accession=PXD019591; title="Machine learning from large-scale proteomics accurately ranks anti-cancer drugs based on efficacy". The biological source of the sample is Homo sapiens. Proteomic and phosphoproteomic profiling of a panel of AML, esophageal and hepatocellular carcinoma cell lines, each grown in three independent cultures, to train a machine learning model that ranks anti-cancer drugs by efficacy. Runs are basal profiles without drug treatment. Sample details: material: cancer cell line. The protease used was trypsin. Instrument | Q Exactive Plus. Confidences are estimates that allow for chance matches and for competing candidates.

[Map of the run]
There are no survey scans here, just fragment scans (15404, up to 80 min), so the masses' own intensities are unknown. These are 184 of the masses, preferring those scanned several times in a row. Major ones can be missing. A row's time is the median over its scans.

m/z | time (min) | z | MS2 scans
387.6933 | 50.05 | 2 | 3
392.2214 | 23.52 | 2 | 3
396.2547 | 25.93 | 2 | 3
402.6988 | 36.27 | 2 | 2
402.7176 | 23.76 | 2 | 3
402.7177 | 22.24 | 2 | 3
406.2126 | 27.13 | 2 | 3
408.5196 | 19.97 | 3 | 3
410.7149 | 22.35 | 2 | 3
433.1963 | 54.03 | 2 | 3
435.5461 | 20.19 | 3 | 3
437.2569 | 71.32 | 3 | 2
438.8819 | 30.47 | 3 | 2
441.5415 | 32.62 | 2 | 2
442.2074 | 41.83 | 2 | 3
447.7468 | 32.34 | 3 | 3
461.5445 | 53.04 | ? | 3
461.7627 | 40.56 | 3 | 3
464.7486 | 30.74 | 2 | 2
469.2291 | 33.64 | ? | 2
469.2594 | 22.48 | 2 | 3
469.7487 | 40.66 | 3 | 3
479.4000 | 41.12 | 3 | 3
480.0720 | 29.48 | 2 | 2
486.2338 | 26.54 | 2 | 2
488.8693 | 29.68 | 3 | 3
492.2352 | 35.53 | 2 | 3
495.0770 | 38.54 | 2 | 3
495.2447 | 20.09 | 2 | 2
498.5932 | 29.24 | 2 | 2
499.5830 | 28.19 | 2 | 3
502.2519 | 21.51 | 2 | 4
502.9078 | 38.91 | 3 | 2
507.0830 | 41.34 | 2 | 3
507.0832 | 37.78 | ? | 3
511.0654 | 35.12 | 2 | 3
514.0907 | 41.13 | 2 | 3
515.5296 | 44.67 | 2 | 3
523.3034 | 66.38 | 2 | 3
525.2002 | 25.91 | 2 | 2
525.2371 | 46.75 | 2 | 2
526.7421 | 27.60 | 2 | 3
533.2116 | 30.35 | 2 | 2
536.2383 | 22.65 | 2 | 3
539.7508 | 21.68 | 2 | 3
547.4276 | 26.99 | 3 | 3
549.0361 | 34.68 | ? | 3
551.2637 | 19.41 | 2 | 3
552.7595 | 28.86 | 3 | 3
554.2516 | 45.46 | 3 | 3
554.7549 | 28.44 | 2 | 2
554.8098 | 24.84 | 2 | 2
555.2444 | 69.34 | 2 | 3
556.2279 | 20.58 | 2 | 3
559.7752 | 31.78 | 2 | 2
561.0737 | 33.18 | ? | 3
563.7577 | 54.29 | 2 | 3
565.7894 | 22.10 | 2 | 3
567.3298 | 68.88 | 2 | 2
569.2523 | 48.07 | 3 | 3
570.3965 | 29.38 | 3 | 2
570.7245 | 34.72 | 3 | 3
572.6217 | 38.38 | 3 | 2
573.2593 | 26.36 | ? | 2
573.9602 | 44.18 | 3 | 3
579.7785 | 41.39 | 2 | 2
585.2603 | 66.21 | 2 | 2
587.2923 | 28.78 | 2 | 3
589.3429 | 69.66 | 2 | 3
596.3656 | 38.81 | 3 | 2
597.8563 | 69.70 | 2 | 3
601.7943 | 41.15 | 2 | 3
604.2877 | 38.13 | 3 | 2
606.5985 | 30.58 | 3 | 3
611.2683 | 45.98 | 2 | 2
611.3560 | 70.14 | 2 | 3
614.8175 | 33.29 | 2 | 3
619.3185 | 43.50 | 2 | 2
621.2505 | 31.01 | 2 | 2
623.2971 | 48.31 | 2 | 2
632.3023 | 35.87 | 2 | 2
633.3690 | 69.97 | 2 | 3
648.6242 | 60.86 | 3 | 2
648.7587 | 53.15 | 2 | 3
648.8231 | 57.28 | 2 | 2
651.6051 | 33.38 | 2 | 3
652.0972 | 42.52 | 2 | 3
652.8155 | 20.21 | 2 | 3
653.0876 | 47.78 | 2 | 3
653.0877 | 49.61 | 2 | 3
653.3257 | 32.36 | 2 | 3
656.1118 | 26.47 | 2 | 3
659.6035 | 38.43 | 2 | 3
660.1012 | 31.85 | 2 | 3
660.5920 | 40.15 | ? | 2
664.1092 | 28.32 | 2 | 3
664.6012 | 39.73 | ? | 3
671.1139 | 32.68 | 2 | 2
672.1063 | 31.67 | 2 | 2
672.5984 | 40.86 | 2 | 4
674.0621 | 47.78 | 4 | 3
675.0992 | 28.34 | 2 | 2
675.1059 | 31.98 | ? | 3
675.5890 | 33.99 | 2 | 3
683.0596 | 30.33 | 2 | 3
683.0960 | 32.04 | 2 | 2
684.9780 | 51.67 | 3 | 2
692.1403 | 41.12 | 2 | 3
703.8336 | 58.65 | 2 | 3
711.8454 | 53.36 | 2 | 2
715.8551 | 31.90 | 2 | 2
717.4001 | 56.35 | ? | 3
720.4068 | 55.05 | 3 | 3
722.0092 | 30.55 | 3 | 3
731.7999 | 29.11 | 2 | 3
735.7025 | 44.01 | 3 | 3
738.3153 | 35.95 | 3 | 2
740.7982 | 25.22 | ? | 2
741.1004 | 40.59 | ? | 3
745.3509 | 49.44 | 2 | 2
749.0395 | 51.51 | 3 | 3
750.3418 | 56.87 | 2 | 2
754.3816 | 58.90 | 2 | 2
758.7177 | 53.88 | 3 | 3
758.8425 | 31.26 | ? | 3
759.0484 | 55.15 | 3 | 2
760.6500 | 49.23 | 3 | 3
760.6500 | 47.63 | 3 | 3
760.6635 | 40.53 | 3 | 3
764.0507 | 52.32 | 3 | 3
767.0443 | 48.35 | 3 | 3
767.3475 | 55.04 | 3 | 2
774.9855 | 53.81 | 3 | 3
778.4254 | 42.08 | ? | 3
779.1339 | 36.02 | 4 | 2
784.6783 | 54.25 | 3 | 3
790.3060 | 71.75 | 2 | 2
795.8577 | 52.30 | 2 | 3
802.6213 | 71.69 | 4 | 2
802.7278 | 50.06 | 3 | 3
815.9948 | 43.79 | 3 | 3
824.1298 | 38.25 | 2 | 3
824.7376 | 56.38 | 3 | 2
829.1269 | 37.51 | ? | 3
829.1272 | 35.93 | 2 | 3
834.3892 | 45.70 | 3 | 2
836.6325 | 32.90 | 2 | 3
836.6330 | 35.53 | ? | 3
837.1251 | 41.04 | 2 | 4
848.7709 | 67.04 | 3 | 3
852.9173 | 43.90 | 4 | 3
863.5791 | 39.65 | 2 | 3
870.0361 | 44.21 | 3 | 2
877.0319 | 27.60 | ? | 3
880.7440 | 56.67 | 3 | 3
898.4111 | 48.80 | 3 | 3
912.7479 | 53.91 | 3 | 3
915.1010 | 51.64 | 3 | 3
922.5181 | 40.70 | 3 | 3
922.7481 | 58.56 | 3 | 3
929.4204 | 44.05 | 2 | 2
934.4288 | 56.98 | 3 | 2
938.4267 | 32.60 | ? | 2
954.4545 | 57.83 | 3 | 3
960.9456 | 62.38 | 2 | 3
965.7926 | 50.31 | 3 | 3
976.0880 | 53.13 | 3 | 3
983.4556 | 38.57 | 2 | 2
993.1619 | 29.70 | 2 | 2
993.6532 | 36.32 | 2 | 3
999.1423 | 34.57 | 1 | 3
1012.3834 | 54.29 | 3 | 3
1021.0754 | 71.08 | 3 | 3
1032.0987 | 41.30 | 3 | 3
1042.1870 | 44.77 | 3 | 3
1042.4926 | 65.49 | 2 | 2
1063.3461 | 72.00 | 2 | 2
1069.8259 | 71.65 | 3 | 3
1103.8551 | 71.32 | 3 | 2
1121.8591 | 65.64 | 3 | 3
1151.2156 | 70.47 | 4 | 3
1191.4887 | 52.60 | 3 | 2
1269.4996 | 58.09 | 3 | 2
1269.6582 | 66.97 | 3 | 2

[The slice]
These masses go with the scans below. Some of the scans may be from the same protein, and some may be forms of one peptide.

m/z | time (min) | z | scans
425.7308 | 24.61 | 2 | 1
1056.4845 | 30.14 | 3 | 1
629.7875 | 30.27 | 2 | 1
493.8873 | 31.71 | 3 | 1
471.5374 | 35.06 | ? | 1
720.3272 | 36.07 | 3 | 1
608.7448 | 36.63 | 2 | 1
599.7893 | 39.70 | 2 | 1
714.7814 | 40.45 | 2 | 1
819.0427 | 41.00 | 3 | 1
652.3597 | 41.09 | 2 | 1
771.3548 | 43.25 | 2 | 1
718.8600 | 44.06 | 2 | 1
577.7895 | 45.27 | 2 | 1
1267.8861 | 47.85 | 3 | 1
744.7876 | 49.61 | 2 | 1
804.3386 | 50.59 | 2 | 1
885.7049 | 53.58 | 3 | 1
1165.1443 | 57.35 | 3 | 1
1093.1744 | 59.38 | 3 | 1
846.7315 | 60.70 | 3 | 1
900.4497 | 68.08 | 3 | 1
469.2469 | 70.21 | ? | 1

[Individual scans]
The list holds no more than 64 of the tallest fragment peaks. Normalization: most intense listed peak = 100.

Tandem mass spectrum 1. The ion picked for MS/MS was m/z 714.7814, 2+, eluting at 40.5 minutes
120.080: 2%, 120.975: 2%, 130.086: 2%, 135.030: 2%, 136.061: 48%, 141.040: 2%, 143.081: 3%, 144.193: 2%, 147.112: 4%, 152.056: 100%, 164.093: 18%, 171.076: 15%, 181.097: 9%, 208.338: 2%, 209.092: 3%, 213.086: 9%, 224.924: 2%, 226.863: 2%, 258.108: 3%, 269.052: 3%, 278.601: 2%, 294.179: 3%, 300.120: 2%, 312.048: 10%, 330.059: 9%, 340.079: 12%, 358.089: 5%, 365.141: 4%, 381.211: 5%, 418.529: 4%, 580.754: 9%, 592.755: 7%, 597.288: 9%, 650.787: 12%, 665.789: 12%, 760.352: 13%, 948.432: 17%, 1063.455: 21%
Peak identities: 1063.46 y9; 948.43 y8; 171.08 b2-98; 760.35 y6; 665.79 prec-98^2; 597.29 y5; 580.75 y10^2; 381.21 y3; 147.11 y1; 294.18 y2; 269.05 b2; 120.08 Imm-F; 130.09 y1-17; 300.12 int. PDS
Peptide matches:
* ST[Phospho]PDSTYSESFK - favoured
* S[Phospho]TPDSTYSESFK - outside chance
The doubt is over which residue is modified.
From: Grainyhead-like protein 2 homolog (GRHL2, Q6ISB3)

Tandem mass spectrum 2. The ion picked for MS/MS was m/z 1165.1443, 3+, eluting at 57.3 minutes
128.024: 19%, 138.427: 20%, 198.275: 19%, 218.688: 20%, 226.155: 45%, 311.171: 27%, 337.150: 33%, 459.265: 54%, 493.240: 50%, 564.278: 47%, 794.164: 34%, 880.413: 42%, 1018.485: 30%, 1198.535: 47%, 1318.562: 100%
Peak identities: 459.27 y5; 493.24 b6; 564.28 b7; 880.41 y8; 337.15 b4; 311.17 int. PGVG
Peptide matches:
* [Gln->pyro-Glu]-QAPGVGAVGGGS[Phospho]PEREEVGAGYNS[Phospho]EDEYEAAAAR - outside chance
* [Gln->pyro-Glu]-QAPGVGAVGGGS[Phospho]PEREEVGAGY[Phospho]NSEDEYEAAAAR - outside chance
* [Gln->pyro-Glu]-QAPGVGAVGGGSPEREEVGAGY[Phospho]NS[Phospho]EDEYEAAAAR - outside chance
The doubt is over which residue is modified.
From: OTU domain-containing protein 5 (OTUD5, Q96G74), if the peptide is right

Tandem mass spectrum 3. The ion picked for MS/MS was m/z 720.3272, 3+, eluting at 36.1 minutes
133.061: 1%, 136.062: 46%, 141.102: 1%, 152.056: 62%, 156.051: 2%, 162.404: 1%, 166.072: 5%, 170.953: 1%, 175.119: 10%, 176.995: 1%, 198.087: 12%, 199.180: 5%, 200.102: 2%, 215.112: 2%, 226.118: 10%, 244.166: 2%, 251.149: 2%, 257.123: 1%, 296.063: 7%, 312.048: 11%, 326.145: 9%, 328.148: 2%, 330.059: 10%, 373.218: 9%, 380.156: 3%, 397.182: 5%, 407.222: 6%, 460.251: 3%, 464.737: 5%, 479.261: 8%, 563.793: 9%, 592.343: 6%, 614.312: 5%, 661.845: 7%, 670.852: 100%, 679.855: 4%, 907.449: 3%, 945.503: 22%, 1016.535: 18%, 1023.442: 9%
Peak identities: none made
Peptide matches: no confident match

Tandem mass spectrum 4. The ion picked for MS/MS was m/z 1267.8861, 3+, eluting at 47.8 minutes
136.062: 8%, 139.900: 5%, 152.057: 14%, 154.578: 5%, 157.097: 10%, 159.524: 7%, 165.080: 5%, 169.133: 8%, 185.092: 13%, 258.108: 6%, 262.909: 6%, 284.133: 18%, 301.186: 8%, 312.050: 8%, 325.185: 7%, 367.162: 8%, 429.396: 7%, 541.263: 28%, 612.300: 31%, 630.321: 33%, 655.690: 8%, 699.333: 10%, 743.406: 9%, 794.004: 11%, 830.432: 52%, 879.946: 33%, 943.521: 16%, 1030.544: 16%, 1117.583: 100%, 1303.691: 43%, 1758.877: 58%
Peak identities: 1117.58 y11; 1758.88 y18; 830.43 y8; 1303.69 y13; 630.32 y6; 879.95 y18^2; 612.30 b6; 541.26 b5; 1030.54 y10; 943.52 y9; 185.09 b2; 157.10 a2; 699.33 b7; 743.41 y7; 325.19 int. PVQ; 258.11 int. QE
Peptide matches:
* SPVQEASSATDTDTNS[Phospho]QEDPADTASVSSLSLSTGHTK - outside chance
* SPVQEASS[Phospho]ATDTDTNSQEDPADTASVSSLSLSTGHTK - outside chance
* SPVQEASSATDT[Phospho]DTNSQEDPADTASVSSLSLSTGHTK - outside chance
* SPVQEASSATDTDT[Phospho]NSQEDPADTASVSSLSLSTGHTK - outside chance
The doubt is over which residue is modified.
From: Protein FAM91A1 (FAM91A1, Q658Y4), if the peptide is right

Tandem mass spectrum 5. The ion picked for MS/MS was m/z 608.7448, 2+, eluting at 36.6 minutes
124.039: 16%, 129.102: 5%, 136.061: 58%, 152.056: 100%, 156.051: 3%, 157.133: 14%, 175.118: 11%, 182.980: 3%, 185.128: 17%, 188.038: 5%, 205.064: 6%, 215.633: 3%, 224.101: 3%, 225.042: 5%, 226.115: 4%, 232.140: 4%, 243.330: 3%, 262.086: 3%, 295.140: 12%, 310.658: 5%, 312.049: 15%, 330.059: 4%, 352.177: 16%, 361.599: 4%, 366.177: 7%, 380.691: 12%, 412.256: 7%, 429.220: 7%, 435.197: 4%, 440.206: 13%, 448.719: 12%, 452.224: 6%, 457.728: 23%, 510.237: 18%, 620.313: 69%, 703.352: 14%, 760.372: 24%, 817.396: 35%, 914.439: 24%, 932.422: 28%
Peak identities: 620.31 y6; 760.37 y8-98; 914.44 y10-98; 457.73 y10-98^2; 352.18 y7-98^2; 703.35 y7-98; 295.14 b4-64; 380.69 y8-98^2; 175.12 y1; 429.22 y9-98^2; 205.06 b2; 452.22 y4; 310.66 y6^2; 435.20 y4-17; 232.14 y2; 262.09 b3
Peptide matches:
* GM[Oxidation]GPGT[Phospho]PAGYGR - secure
From: Splicing factor, proline- and glutamine-rich (SFPQ, P23246)

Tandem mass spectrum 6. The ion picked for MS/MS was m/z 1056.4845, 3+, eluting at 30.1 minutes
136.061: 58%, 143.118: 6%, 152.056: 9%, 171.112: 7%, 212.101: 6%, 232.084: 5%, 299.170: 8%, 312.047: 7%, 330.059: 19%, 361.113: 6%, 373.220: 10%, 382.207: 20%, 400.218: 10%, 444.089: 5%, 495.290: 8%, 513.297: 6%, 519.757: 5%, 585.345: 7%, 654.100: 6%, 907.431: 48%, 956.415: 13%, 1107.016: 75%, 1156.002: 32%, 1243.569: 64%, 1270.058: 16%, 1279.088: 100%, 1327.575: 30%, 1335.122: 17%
Peak identities: 1279.09 y24-98^2; 1243.57 y23-98^2; 907.43 y16-98^2; 382.21 b4-18; 956.42 y16^2; 400.22 b4; 373.22 y3; 495.29 b5-18; 299.17 b3; 171.11 b2; 143.12 a2; 513.30 b5
Peptide matches:
* AVQTLAGSQPTSDKPSQRPSESTNC[Carbamidomethyl]S[Phospho]PTR - uncertain
* AVQTLAGSQPTSDKPSQRPSES[Phospho]TNC[Carbamidomethyl]SPTR - outside chance
* AVQTLAGSQPTSDKPSQRPS[Phospho]ESTNC[Carbamidomethyl]SPTR - outside chance
* AVQTLAGSQPTSDKPSQRPSEST[Phospho]NC[Carbamidomethyl]SPTR - outside chance
The doubt is over which residue is modified.
From: Histone-lysine N-methyltransferase ASH1L (ASH1L, Q9NR48), if the peptide is right

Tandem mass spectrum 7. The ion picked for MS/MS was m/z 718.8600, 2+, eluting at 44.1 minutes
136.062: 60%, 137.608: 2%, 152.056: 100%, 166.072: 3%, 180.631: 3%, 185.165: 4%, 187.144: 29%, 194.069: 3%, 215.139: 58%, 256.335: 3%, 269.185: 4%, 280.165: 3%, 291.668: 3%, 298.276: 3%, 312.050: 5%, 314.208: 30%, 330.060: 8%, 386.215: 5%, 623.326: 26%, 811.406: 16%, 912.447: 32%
Peak identities: 215.14 b2; 912.45 y9-98; 314.21 b3; 187.14 a2; 623.33 y6-98; 811.41 y8-98; 386.22 y3
Peptide matches:
* TLVITSTPAS[Phospho]PNR - probable
From: Guanine nucleotide exchange factor for Rab-3A (RAB3IL1, Q8TBN0)

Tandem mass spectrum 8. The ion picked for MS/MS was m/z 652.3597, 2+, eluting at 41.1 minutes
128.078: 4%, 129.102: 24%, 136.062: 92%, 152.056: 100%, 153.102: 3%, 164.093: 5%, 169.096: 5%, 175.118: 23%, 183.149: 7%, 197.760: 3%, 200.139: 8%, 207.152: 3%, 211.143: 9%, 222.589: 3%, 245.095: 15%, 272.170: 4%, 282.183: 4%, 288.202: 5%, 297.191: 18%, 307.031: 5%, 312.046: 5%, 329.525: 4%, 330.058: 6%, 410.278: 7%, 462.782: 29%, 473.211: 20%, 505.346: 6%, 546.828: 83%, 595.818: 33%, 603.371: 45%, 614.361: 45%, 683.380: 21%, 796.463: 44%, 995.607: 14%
Peak identities: 546.83 y10-98^2; 603.37 prec-98^2; 614.36 y5; 796.46 y7-98; 595.82 y10^2; 462.78 y8-98^2; 175.12 y1; 683.38 y6-98; 297.19 int. PAK; 995.61 y9-98; 211.14 b2; 200.14 int. AK; 410.28 b4; 183.15 a2; 505.35 b5-18; 169.10 int. PA; 288.20 y2; 282.18 b3
Peptide matches:
* IPAKLS[Phospho]PTQLR - secure
From: Protein timeless homolog (TIMELESS, Q9UNS1)

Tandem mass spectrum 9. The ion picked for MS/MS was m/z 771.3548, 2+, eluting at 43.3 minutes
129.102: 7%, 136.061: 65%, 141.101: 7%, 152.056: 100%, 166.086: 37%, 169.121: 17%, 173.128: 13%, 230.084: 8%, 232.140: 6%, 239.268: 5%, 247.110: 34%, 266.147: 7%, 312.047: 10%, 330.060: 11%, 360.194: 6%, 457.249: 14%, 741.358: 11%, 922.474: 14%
Peak identities: 247.11 b2; 457.25 y4; 741.36 y7-98; 360.19 b3; 232.14 y2
Peptide matches:
* VM[Oxidation]LETLSQS[Phospho]PQGR - outside chance
* VM[Oxidation]LETLS[Phospho]QSPQGR - outside chance
* VM[Oxidation]LET[Phospho]LSQSPQGR - outside chance
The doubt is over which residue is modified.
From: Poly(rC)-binding protein 1 (PCBP1, Q15365), if the peptide is right

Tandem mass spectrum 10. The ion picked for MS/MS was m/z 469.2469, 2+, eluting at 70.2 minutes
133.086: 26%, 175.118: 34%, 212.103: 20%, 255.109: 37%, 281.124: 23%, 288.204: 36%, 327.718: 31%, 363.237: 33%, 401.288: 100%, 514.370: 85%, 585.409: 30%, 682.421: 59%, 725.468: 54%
Peak identities: 401.29 y3; 514.37 y4; 725.47 y7-98; 288.20 y2; 175.12 y1; 363.24 y7-98^2; 327.72 y6-98^2
Peptide matches:
* NAT[Phospho]GLILR - secure
From: Adhesion G protein-coupled receptor B1 (ADGRB1, O14514)

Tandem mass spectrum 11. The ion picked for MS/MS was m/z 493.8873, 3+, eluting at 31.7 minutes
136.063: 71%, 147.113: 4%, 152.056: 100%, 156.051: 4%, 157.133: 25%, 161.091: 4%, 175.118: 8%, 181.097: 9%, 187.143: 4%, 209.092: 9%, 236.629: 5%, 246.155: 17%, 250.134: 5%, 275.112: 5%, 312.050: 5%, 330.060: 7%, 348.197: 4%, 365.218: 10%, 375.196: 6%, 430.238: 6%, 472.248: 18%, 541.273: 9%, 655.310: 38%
Peak identities: 655.31 y6-98; 472.25 y4; 246.16 y2; 209.09 b2-18; 541.27 y5-98; 175.12 y1; 375.20 y3; 236.63 y4^2
Peptide matches:
* EPAITSQNS[Phospho]PEAR - secure
From: Transcription elongation factor A protein 1 (TCEA1, P23193)

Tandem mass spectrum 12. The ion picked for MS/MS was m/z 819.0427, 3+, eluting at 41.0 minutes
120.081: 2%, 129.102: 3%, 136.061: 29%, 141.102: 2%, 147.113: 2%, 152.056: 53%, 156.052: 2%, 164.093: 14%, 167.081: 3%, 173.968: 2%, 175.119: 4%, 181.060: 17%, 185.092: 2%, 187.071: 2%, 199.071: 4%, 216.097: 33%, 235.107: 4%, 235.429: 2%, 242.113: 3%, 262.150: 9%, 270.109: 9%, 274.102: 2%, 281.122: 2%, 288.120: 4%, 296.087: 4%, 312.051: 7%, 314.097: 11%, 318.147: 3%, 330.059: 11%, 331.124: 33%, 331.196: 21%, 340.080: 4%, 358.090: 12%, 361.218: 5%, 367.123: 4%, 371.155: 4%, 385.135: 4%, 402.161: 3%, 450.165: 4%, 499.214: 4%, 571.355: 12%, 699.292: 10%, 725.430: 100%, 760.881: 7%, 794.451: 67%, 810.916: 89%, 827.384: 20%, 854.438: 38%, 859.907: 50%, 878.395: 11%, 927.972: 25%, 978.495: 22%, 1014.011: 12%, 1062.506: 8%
Peak identities: 725.43 y7; 810.92 y16-98^2; 794.45 y8-98; 859.91 y16^2; 854.44 y17-98^2; 331.12 b3; 216.10 b2; 927.97 y18-98^2; 978.50 y19-98^2; 571.36 y5; 1014.01 y20-98^2; 314.10 b3-17; 262.15 y2; 270.11 int. DAT-18; 361.22 y3; 499.21 int. PGSEQ; 371.16 int. PGSE; 199.07 b2-17; 288.12 int. DAT; 235.11 int. FS; 175.12 y1; 385.14 b4-17; 402.16 b4; 167.08 int. SP-18; 242.11 int. SPG; 274.10 int. GSE; 187.07 int. DA; 185.09 int. SP; 120.08 Imm-F
Peptide matches:
* SQDATFSPGSEQAEKS[Phospho]PGPIVSR - secure
From: Zinc finger C3HC-type protein 1 (ZC3HC1, Q86WB0)

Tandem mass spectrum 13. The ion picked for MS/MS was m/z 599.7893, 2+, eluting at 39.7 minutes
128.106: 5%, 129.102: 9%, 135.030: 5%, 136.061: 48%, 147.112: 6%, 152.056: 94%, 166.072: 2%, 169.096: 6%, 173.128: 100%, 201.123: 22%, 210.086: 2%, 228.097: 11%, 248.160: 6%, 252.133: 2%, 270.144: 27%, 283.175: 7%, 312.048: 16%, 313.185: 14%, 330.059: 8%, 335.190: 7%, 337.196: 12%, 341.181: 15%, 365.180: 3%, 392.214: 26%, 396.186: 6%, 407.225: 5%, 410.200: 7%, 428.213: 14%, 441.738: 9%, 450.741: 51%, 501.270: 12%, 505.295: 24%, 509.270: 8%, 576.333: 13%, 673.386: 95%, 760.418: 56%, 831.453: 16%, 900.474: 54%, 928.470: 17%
Peak identities: 173.13 a2; 673.39 y7; 760.42 y8; 900.47 y10-98; 450.74 y10-98^2; 270.14 b3-98; 392.21 y4; 505.30 y5; 201.12 b2; 831.45 y9; 341.18 b4-98; 428.21 b5-98; 576.33 y6; 337.20 y7^2; 129.10 y1-18; 335.19 y3; 147.11 y1; 169.10 int. PA; 248.16 y2; 407.23 y9-18^2
Peptide matches:
* SLS[Phospho]ASPALGSTK - secure
From: NAD kinase (NADK, O95544)

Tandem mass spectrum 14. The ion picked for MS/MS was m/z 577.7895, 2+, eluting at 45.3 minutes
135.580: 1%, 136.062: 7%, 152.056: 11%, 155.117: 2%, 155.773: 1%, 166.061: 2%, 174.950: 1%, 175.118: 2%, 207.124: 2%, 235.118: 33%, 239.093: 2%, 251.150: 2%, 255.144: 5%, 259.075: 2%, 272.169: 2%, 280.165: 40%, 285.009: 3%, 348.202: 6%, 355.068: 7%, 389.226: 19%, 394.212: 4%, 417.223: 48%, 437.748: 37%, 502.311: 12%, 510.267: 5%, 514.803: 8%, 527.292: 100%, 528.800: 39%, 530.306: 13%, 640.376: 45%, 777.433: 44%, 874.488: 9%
Peak identities: 527.29 y5; 417.22 b4-98; 640.38 y6; 777.43 y7; 280.17 b3-98; 528.80 prec-98^2; 437.75 y8^2; 235.12 int. PH; 389.23 y7^2; 530.31 b5-98; 874.49 y8; 348.20 int. LPH; 255.14 y2-17; 510.27 y5-17; 207.12 int. PH-28; 251.15 int. HL; 175.12 y1; 272.17 y2
Peptide matches:
* S[Phospho]LPHLPGTPR - secure
From: Ensconsin (MAP7, Q14244)

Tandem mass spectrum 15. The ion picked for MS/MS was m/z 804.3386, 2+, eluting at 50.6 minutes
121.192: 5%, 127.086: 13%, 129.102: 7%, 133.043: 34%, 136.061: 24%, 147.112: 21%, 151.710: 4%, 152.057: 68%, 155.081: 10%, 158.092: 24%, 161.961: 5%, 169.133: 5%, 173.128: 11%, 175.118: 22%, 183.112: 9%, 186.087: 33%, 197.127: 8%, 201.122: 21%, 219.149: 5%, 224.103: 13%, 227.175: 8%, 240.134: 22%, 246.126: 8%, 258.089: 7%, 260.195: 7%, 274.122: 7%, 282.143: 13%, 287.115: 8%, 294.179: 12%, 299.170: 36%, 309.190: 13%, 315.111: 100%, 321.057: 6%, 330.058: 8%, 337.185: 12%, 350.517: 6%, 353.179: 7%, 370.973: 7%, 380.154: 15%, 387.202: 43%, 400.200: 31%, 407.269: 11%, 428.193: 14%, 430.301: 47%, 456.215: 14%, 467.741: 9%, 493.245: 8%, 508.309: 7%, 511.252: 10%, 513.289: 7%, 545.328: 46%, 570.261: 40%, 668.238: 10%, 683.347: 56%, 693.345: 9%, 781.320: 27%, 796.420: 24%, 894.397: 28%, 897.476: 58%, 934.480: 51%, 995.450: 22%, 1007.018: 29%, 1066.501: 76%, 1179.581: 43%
Peak identities: 897.48 y8-98; 683.35 y6-98; 387.20 y3; 570.26 y5-98; 894.40 y7; 781.32 y6; 158.09 y1-17; 796.42 y7-98; 175.12 y1; 995.45 y8; 201.12 b2; 456.22 y4-98; 173.13 a2; 668.24 y5; 183.11 b2-18
Peptide matches:
* LSS[Phospho]SSATLLNS[Phospho]PDR - uncertain
* LSSS[Phospho]SATLLNS[Phospho]PDR - outside chance
* LSSSS[Phospho]ATLLNS[Phospho]PDR - outside chance
The doubt is over which residue is modified.
From: Ensconsin (MAP7, Q14244)

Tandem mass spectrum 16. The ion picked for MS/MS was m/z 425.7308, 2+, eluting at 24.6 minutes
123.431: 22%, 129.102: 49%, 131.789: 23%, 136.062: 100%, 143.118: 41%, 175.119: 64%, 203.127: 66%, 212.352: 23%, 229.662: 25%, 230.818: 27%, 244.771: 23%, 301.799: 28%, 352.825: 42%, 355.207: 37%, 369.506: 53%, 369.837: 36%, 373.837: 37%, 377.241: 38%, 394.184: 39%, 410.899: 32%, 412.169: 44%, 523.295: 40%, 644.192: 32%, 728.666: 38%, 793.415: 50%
Peak identities: none made
Peptide matches: no peptide assigned

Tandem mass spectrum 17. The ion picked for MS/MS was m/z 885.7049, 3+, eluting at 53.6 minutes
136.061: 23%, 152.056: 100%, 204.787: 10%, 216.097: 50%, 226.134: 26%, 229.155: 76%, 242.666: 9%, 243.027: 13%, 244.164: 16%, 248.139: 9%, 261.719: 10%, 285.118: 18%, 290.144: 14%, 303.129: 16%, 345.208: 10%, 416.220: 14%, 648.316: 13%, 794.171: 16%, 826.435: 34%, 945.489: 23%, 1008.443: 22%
Peak identities: none made
Peptide matches: no peptide assigned

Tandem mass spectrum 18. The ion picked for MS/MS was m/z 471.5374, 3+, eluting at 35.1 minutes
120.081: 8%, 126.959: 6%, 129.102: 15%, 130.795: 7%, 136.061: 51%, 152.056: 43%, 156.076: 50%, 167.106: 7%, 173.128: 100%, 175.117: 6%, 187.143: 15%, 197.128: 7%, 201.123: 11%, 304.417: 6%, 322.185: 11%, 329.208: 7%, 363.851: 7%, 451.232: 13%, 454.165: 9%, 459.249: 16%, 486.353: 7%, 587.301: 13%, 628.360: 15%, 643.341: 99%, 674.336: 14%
Peak identities: 459.25 y3; 674.34 y5; 587.30 y4; 451.23 y7^2; 322.19 y2; 120.08 Imm-F; 175.12 y1
Peptide matches:
* S[Phospho]NTENLSQHFR - favoured
* SNT[Phospho]ENLSQHFR - outside chance
The doubt is over which residue is modified.
From: LIM domain and actin-binding protein 1 (LIMA1, Q9UHB6)

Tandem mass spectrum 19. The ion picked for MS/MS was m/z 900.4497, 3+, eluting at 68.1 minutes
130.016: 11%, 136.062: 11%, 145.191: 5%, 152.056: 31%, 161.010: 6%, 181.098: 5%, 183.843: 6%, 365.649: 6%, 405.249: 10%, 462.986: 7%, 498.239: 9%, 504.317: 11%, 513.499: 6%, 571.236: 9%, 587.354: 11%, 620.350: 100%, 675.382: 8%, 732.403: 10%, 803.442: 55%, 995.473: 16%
Peak identities: 620.35 y6; 803.44 b10-98; 995.47 y9; 504.32 int. PPPLV; 732.40 b9-98; 405.25 int. PPPL; 498.24 y9^2; 571.24 b6-18; 675.38 b8-98; 181.10 b2-98
Peptide matches:
* T[Phospho]PPAAAALGAPPPLVTAAGPPT[Phospho]PPGPPR - uncertain
From: Fibrosin-1-like protein (FBRSL1, Q9HCM7), if the peptide is right

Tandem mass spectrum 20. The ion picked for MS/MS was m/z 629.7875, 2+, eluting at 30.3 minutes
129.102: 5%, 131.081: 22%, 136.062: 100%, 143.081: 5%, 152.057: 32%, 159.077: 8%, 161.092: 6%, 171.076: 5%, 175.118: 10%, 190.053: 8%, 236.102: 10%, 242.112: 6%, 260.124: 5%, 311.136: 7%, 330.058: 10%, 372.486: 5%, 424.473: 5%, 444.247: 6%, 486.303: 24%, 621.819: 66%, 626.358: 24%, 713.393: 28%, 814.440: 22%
Peak identities: 713.39 y7-98; 626.36 y6-98; 486.30 y4; 131.08 a2; 814.44 y8-98; 175.12 y1; 159.08 b2; 242.11 b3-18; 260.12 b3
Peptide matches:
* SATSTSAS[Phospho]PTLR - probable
From: Auxilin (DNAJC6, O75061)

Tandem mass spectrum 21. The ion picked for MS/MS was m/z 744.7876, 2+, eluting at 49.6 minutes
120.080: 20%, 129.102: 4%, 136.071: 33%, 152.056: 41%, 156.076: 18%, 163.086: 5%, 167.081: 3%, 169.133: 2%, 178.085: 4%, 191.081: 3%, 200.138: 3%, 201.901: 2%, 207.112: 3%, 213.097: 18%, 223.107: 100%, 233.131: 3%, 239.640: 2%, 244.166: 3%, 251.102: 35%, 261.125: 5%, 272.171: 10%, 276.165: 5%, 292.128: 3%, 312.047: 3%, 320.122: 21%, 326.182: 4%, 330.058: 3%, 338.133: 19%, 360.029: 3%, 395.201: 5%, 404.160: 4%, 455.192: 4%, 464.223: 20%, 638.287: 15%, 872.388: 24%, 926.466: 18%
Peak identities: 223.11 a2; 251.10 b2; 320.12 b3-18; 120.08 Imm-F; 338.13 b3; 156.08 y1; 213.10 y2; 395.20 y4-98; 326.18 y3
Peptide matches:
* SYSYSFSSSS[Phospho]IGH - outside chance
* SYSYSFS[Phospho]SSSIGH - outside chance
* SYSYSFSS[Phospho]SSIGH - outside chance
* SYSYSFSSS[Phospho]SIGH - outside chance
The doubt is over which residue is modified.
From: Desmoplakin (DSP, P15924), if the peptide is right

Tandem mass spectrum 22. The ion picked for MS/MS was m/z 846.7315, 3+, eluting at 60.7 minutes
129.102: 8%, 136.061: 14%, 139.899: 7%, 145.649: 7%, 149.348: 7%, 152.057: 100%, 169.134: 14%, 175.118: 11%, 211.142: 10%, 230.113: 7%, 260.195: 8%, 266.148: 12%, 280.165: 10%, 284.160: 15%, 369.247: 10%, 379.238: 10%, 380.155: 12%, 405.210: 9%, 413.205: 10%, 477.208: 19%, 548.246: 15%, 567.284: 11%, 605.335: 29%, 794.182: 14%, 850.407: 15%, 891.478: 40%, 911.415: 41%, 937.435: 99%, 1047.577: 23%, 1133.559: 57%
Peak identities: 937.44 y8; 1133.56 y10; 605.34 y5; 477.21 b4; 850.41 y7; 284.16 int. PVS; 266.15 int. PVS-18; 175.12 y1; 567.28 y10^2; 280.17 b3-98; 379.24 b4-98; 413.21 int. PTVD; 211.14 b2; 405.21 y3
Peptide matches:
* LPS[Phospho]VPTVDSVSQDPVSNMSITER - favoured
* LPSVPTVDSVS[Phospho]QDPVSNMSITER - outside chance
* LPSVPTVDS[Phospho]VSQDPVSNMSITER - outside chance
The doubt is over which residue is modified.
From: Lipopolysaccharide-responsive and beige-like anchor protein (LRBA, P50851)

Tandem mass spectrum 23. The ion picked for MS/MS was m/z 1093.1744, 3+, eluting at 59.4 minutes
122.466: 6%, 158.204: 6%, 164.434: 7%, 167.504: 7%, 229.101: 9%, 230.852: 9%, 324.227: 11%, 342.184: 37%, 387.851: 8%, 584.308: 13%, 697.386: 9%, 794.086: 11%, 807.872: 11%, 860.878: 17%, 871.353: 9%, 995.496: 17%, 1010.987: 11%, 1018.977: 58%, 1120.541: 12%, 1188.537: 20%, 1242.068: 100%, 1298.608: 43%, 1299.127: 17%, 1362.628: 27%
Peak identities: 1242.07 y24-98^2; 1298.61 y25-98^2; 342.18 b3; 1188.54 y11; 584.31 b5; 1120.54 y21-98^2; 324.23 int. PLL; 697.39 b6; 871.35 y15^2; 229.10 b2
Peptide matches:
* MPLLELGGETTPPLSTERS[Phospho]PEAVGSEC[Carbamidomethyl]PSR - outside chance
* MPLLELGGETTPPLSTERSPEAVGSEC[Carbamidomethyl]PS[Phospho]R - outside chance
* MPLLELGGETT[Phospho]PPLSTERSPEAVGSEC[Carbamidomethyl]PSR - outside chance
* MPLLELGGETTPPLSTERSPEAVGS[Phospho]EC[Carbamidomethyl]PSR - outside chance
The doubt is over which residue is modified.
From: Beta/gamma crystallin domain-containing protein 1 (CRYBG1, Q9Y4K1), if the peptide is right

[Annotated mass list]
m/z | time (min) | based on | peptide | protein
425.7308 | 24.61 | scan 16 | unassigned | -
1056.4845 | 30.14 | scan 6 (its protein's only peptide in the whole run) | AVQTLAGSQPTSDKPSQRPSESTNC[Carbamidomethyl]S[Phospho]PTR (only a guess) | ASH1L, if the peptide is right (rests on one peptide)
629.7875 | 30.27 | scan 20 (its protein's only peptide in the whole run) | SATSTSAS[Phospho]PTLR | DNAJC6 (rests on one peptide)
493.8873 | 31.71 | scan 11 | EPAITSQNS[Phospho]PEAR | TCEA1
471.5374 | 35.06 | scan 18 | S[Phospho]NTENLSQHFR (site uncertain) | LIMA1
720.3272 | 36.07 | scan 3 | unassigned | -
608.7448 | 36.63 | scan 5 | GM[Oxidation]GPGT[Phospho]PAGYGR | SFPQ
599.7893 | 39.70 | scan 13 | SLS[Phospho]ASPALGSTK | NADK
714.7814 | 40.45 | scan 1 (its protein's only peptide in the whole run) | ST[Phospho]PDSTYSESFK (site uncertain) | GRHL2 (rests on one peptide)
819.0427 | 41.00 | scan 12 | SQDATFSPGSEQAEKS[Phospho]PGPIVSR | ZC3HC1
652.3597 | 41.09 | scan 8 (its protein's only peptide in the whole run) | IPAKLS[Phospho]PTQLR | TIMELESS (rests on one peptide)
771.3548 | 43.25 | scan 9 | VM[Oxidation]LETLSQS[Phospho]PQGR (only a guess) | PCBP1, if the peptide is right
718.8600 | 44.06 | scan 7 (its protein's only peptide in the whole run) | TLVITSTPAS[Phospho]PNR | RAB3IL1 (rests on one peptide)
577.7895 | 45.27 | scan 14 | S[Phospho]LPHLPGTPR | MAP7
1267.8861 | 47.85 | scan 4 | SPVQEASSATDTDTNS[Phospho]QEDPADTASVSSLSLSTGHTK (only a guess) | FAM91A1, if the peptide is right
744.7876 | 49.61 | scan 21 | SYSYSFSSSS[Phospho]IGH (only a guess) | DSP, if the peptide is right
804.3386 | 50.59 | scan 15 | LSS[Phospho]SSATLLNS[Phospho]PDR (site uncertain) | MAP7
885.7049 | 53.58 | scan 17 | unassigned | -
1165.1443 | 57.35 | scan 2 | [Gln->pyro-Glu]-QAPGVGAVGGGS[Phospho]PEREEVGAGYNS[Phospho]EDEYEAAAAR (only a guess) | OTUD5, if the peptide is right
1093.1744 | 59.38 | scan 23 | MPLLELGGETTPPLSTERS[Phospho]PEAVGSEC[Carbamidomethyl]PSR (only a guess) | CRYBG1, if the peptide is right
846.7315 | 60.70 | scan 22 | LPS[Phospho]VPTVDSVSQDPVSNMSITER (site uncertain) | LRBA
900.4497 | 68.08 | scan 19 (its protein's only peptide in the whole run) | T[Phospho]PPAAAALGAPPPLVTAAGPPT[Phospho]PPGPPR (uncertain) | FBRSL1, if the peptide is right (rests on one peptide)
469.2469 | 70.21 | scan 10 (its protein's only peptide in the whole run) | NAT[Phospho]GLILR | ADGRB1 (rests on one peptide)

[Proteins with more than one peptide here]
- Scans 14 and 15: 2 peptides of Ensconsin (MAP7, Q14244). These scans cover residues 199-212 and 335-344 of its 749 residues.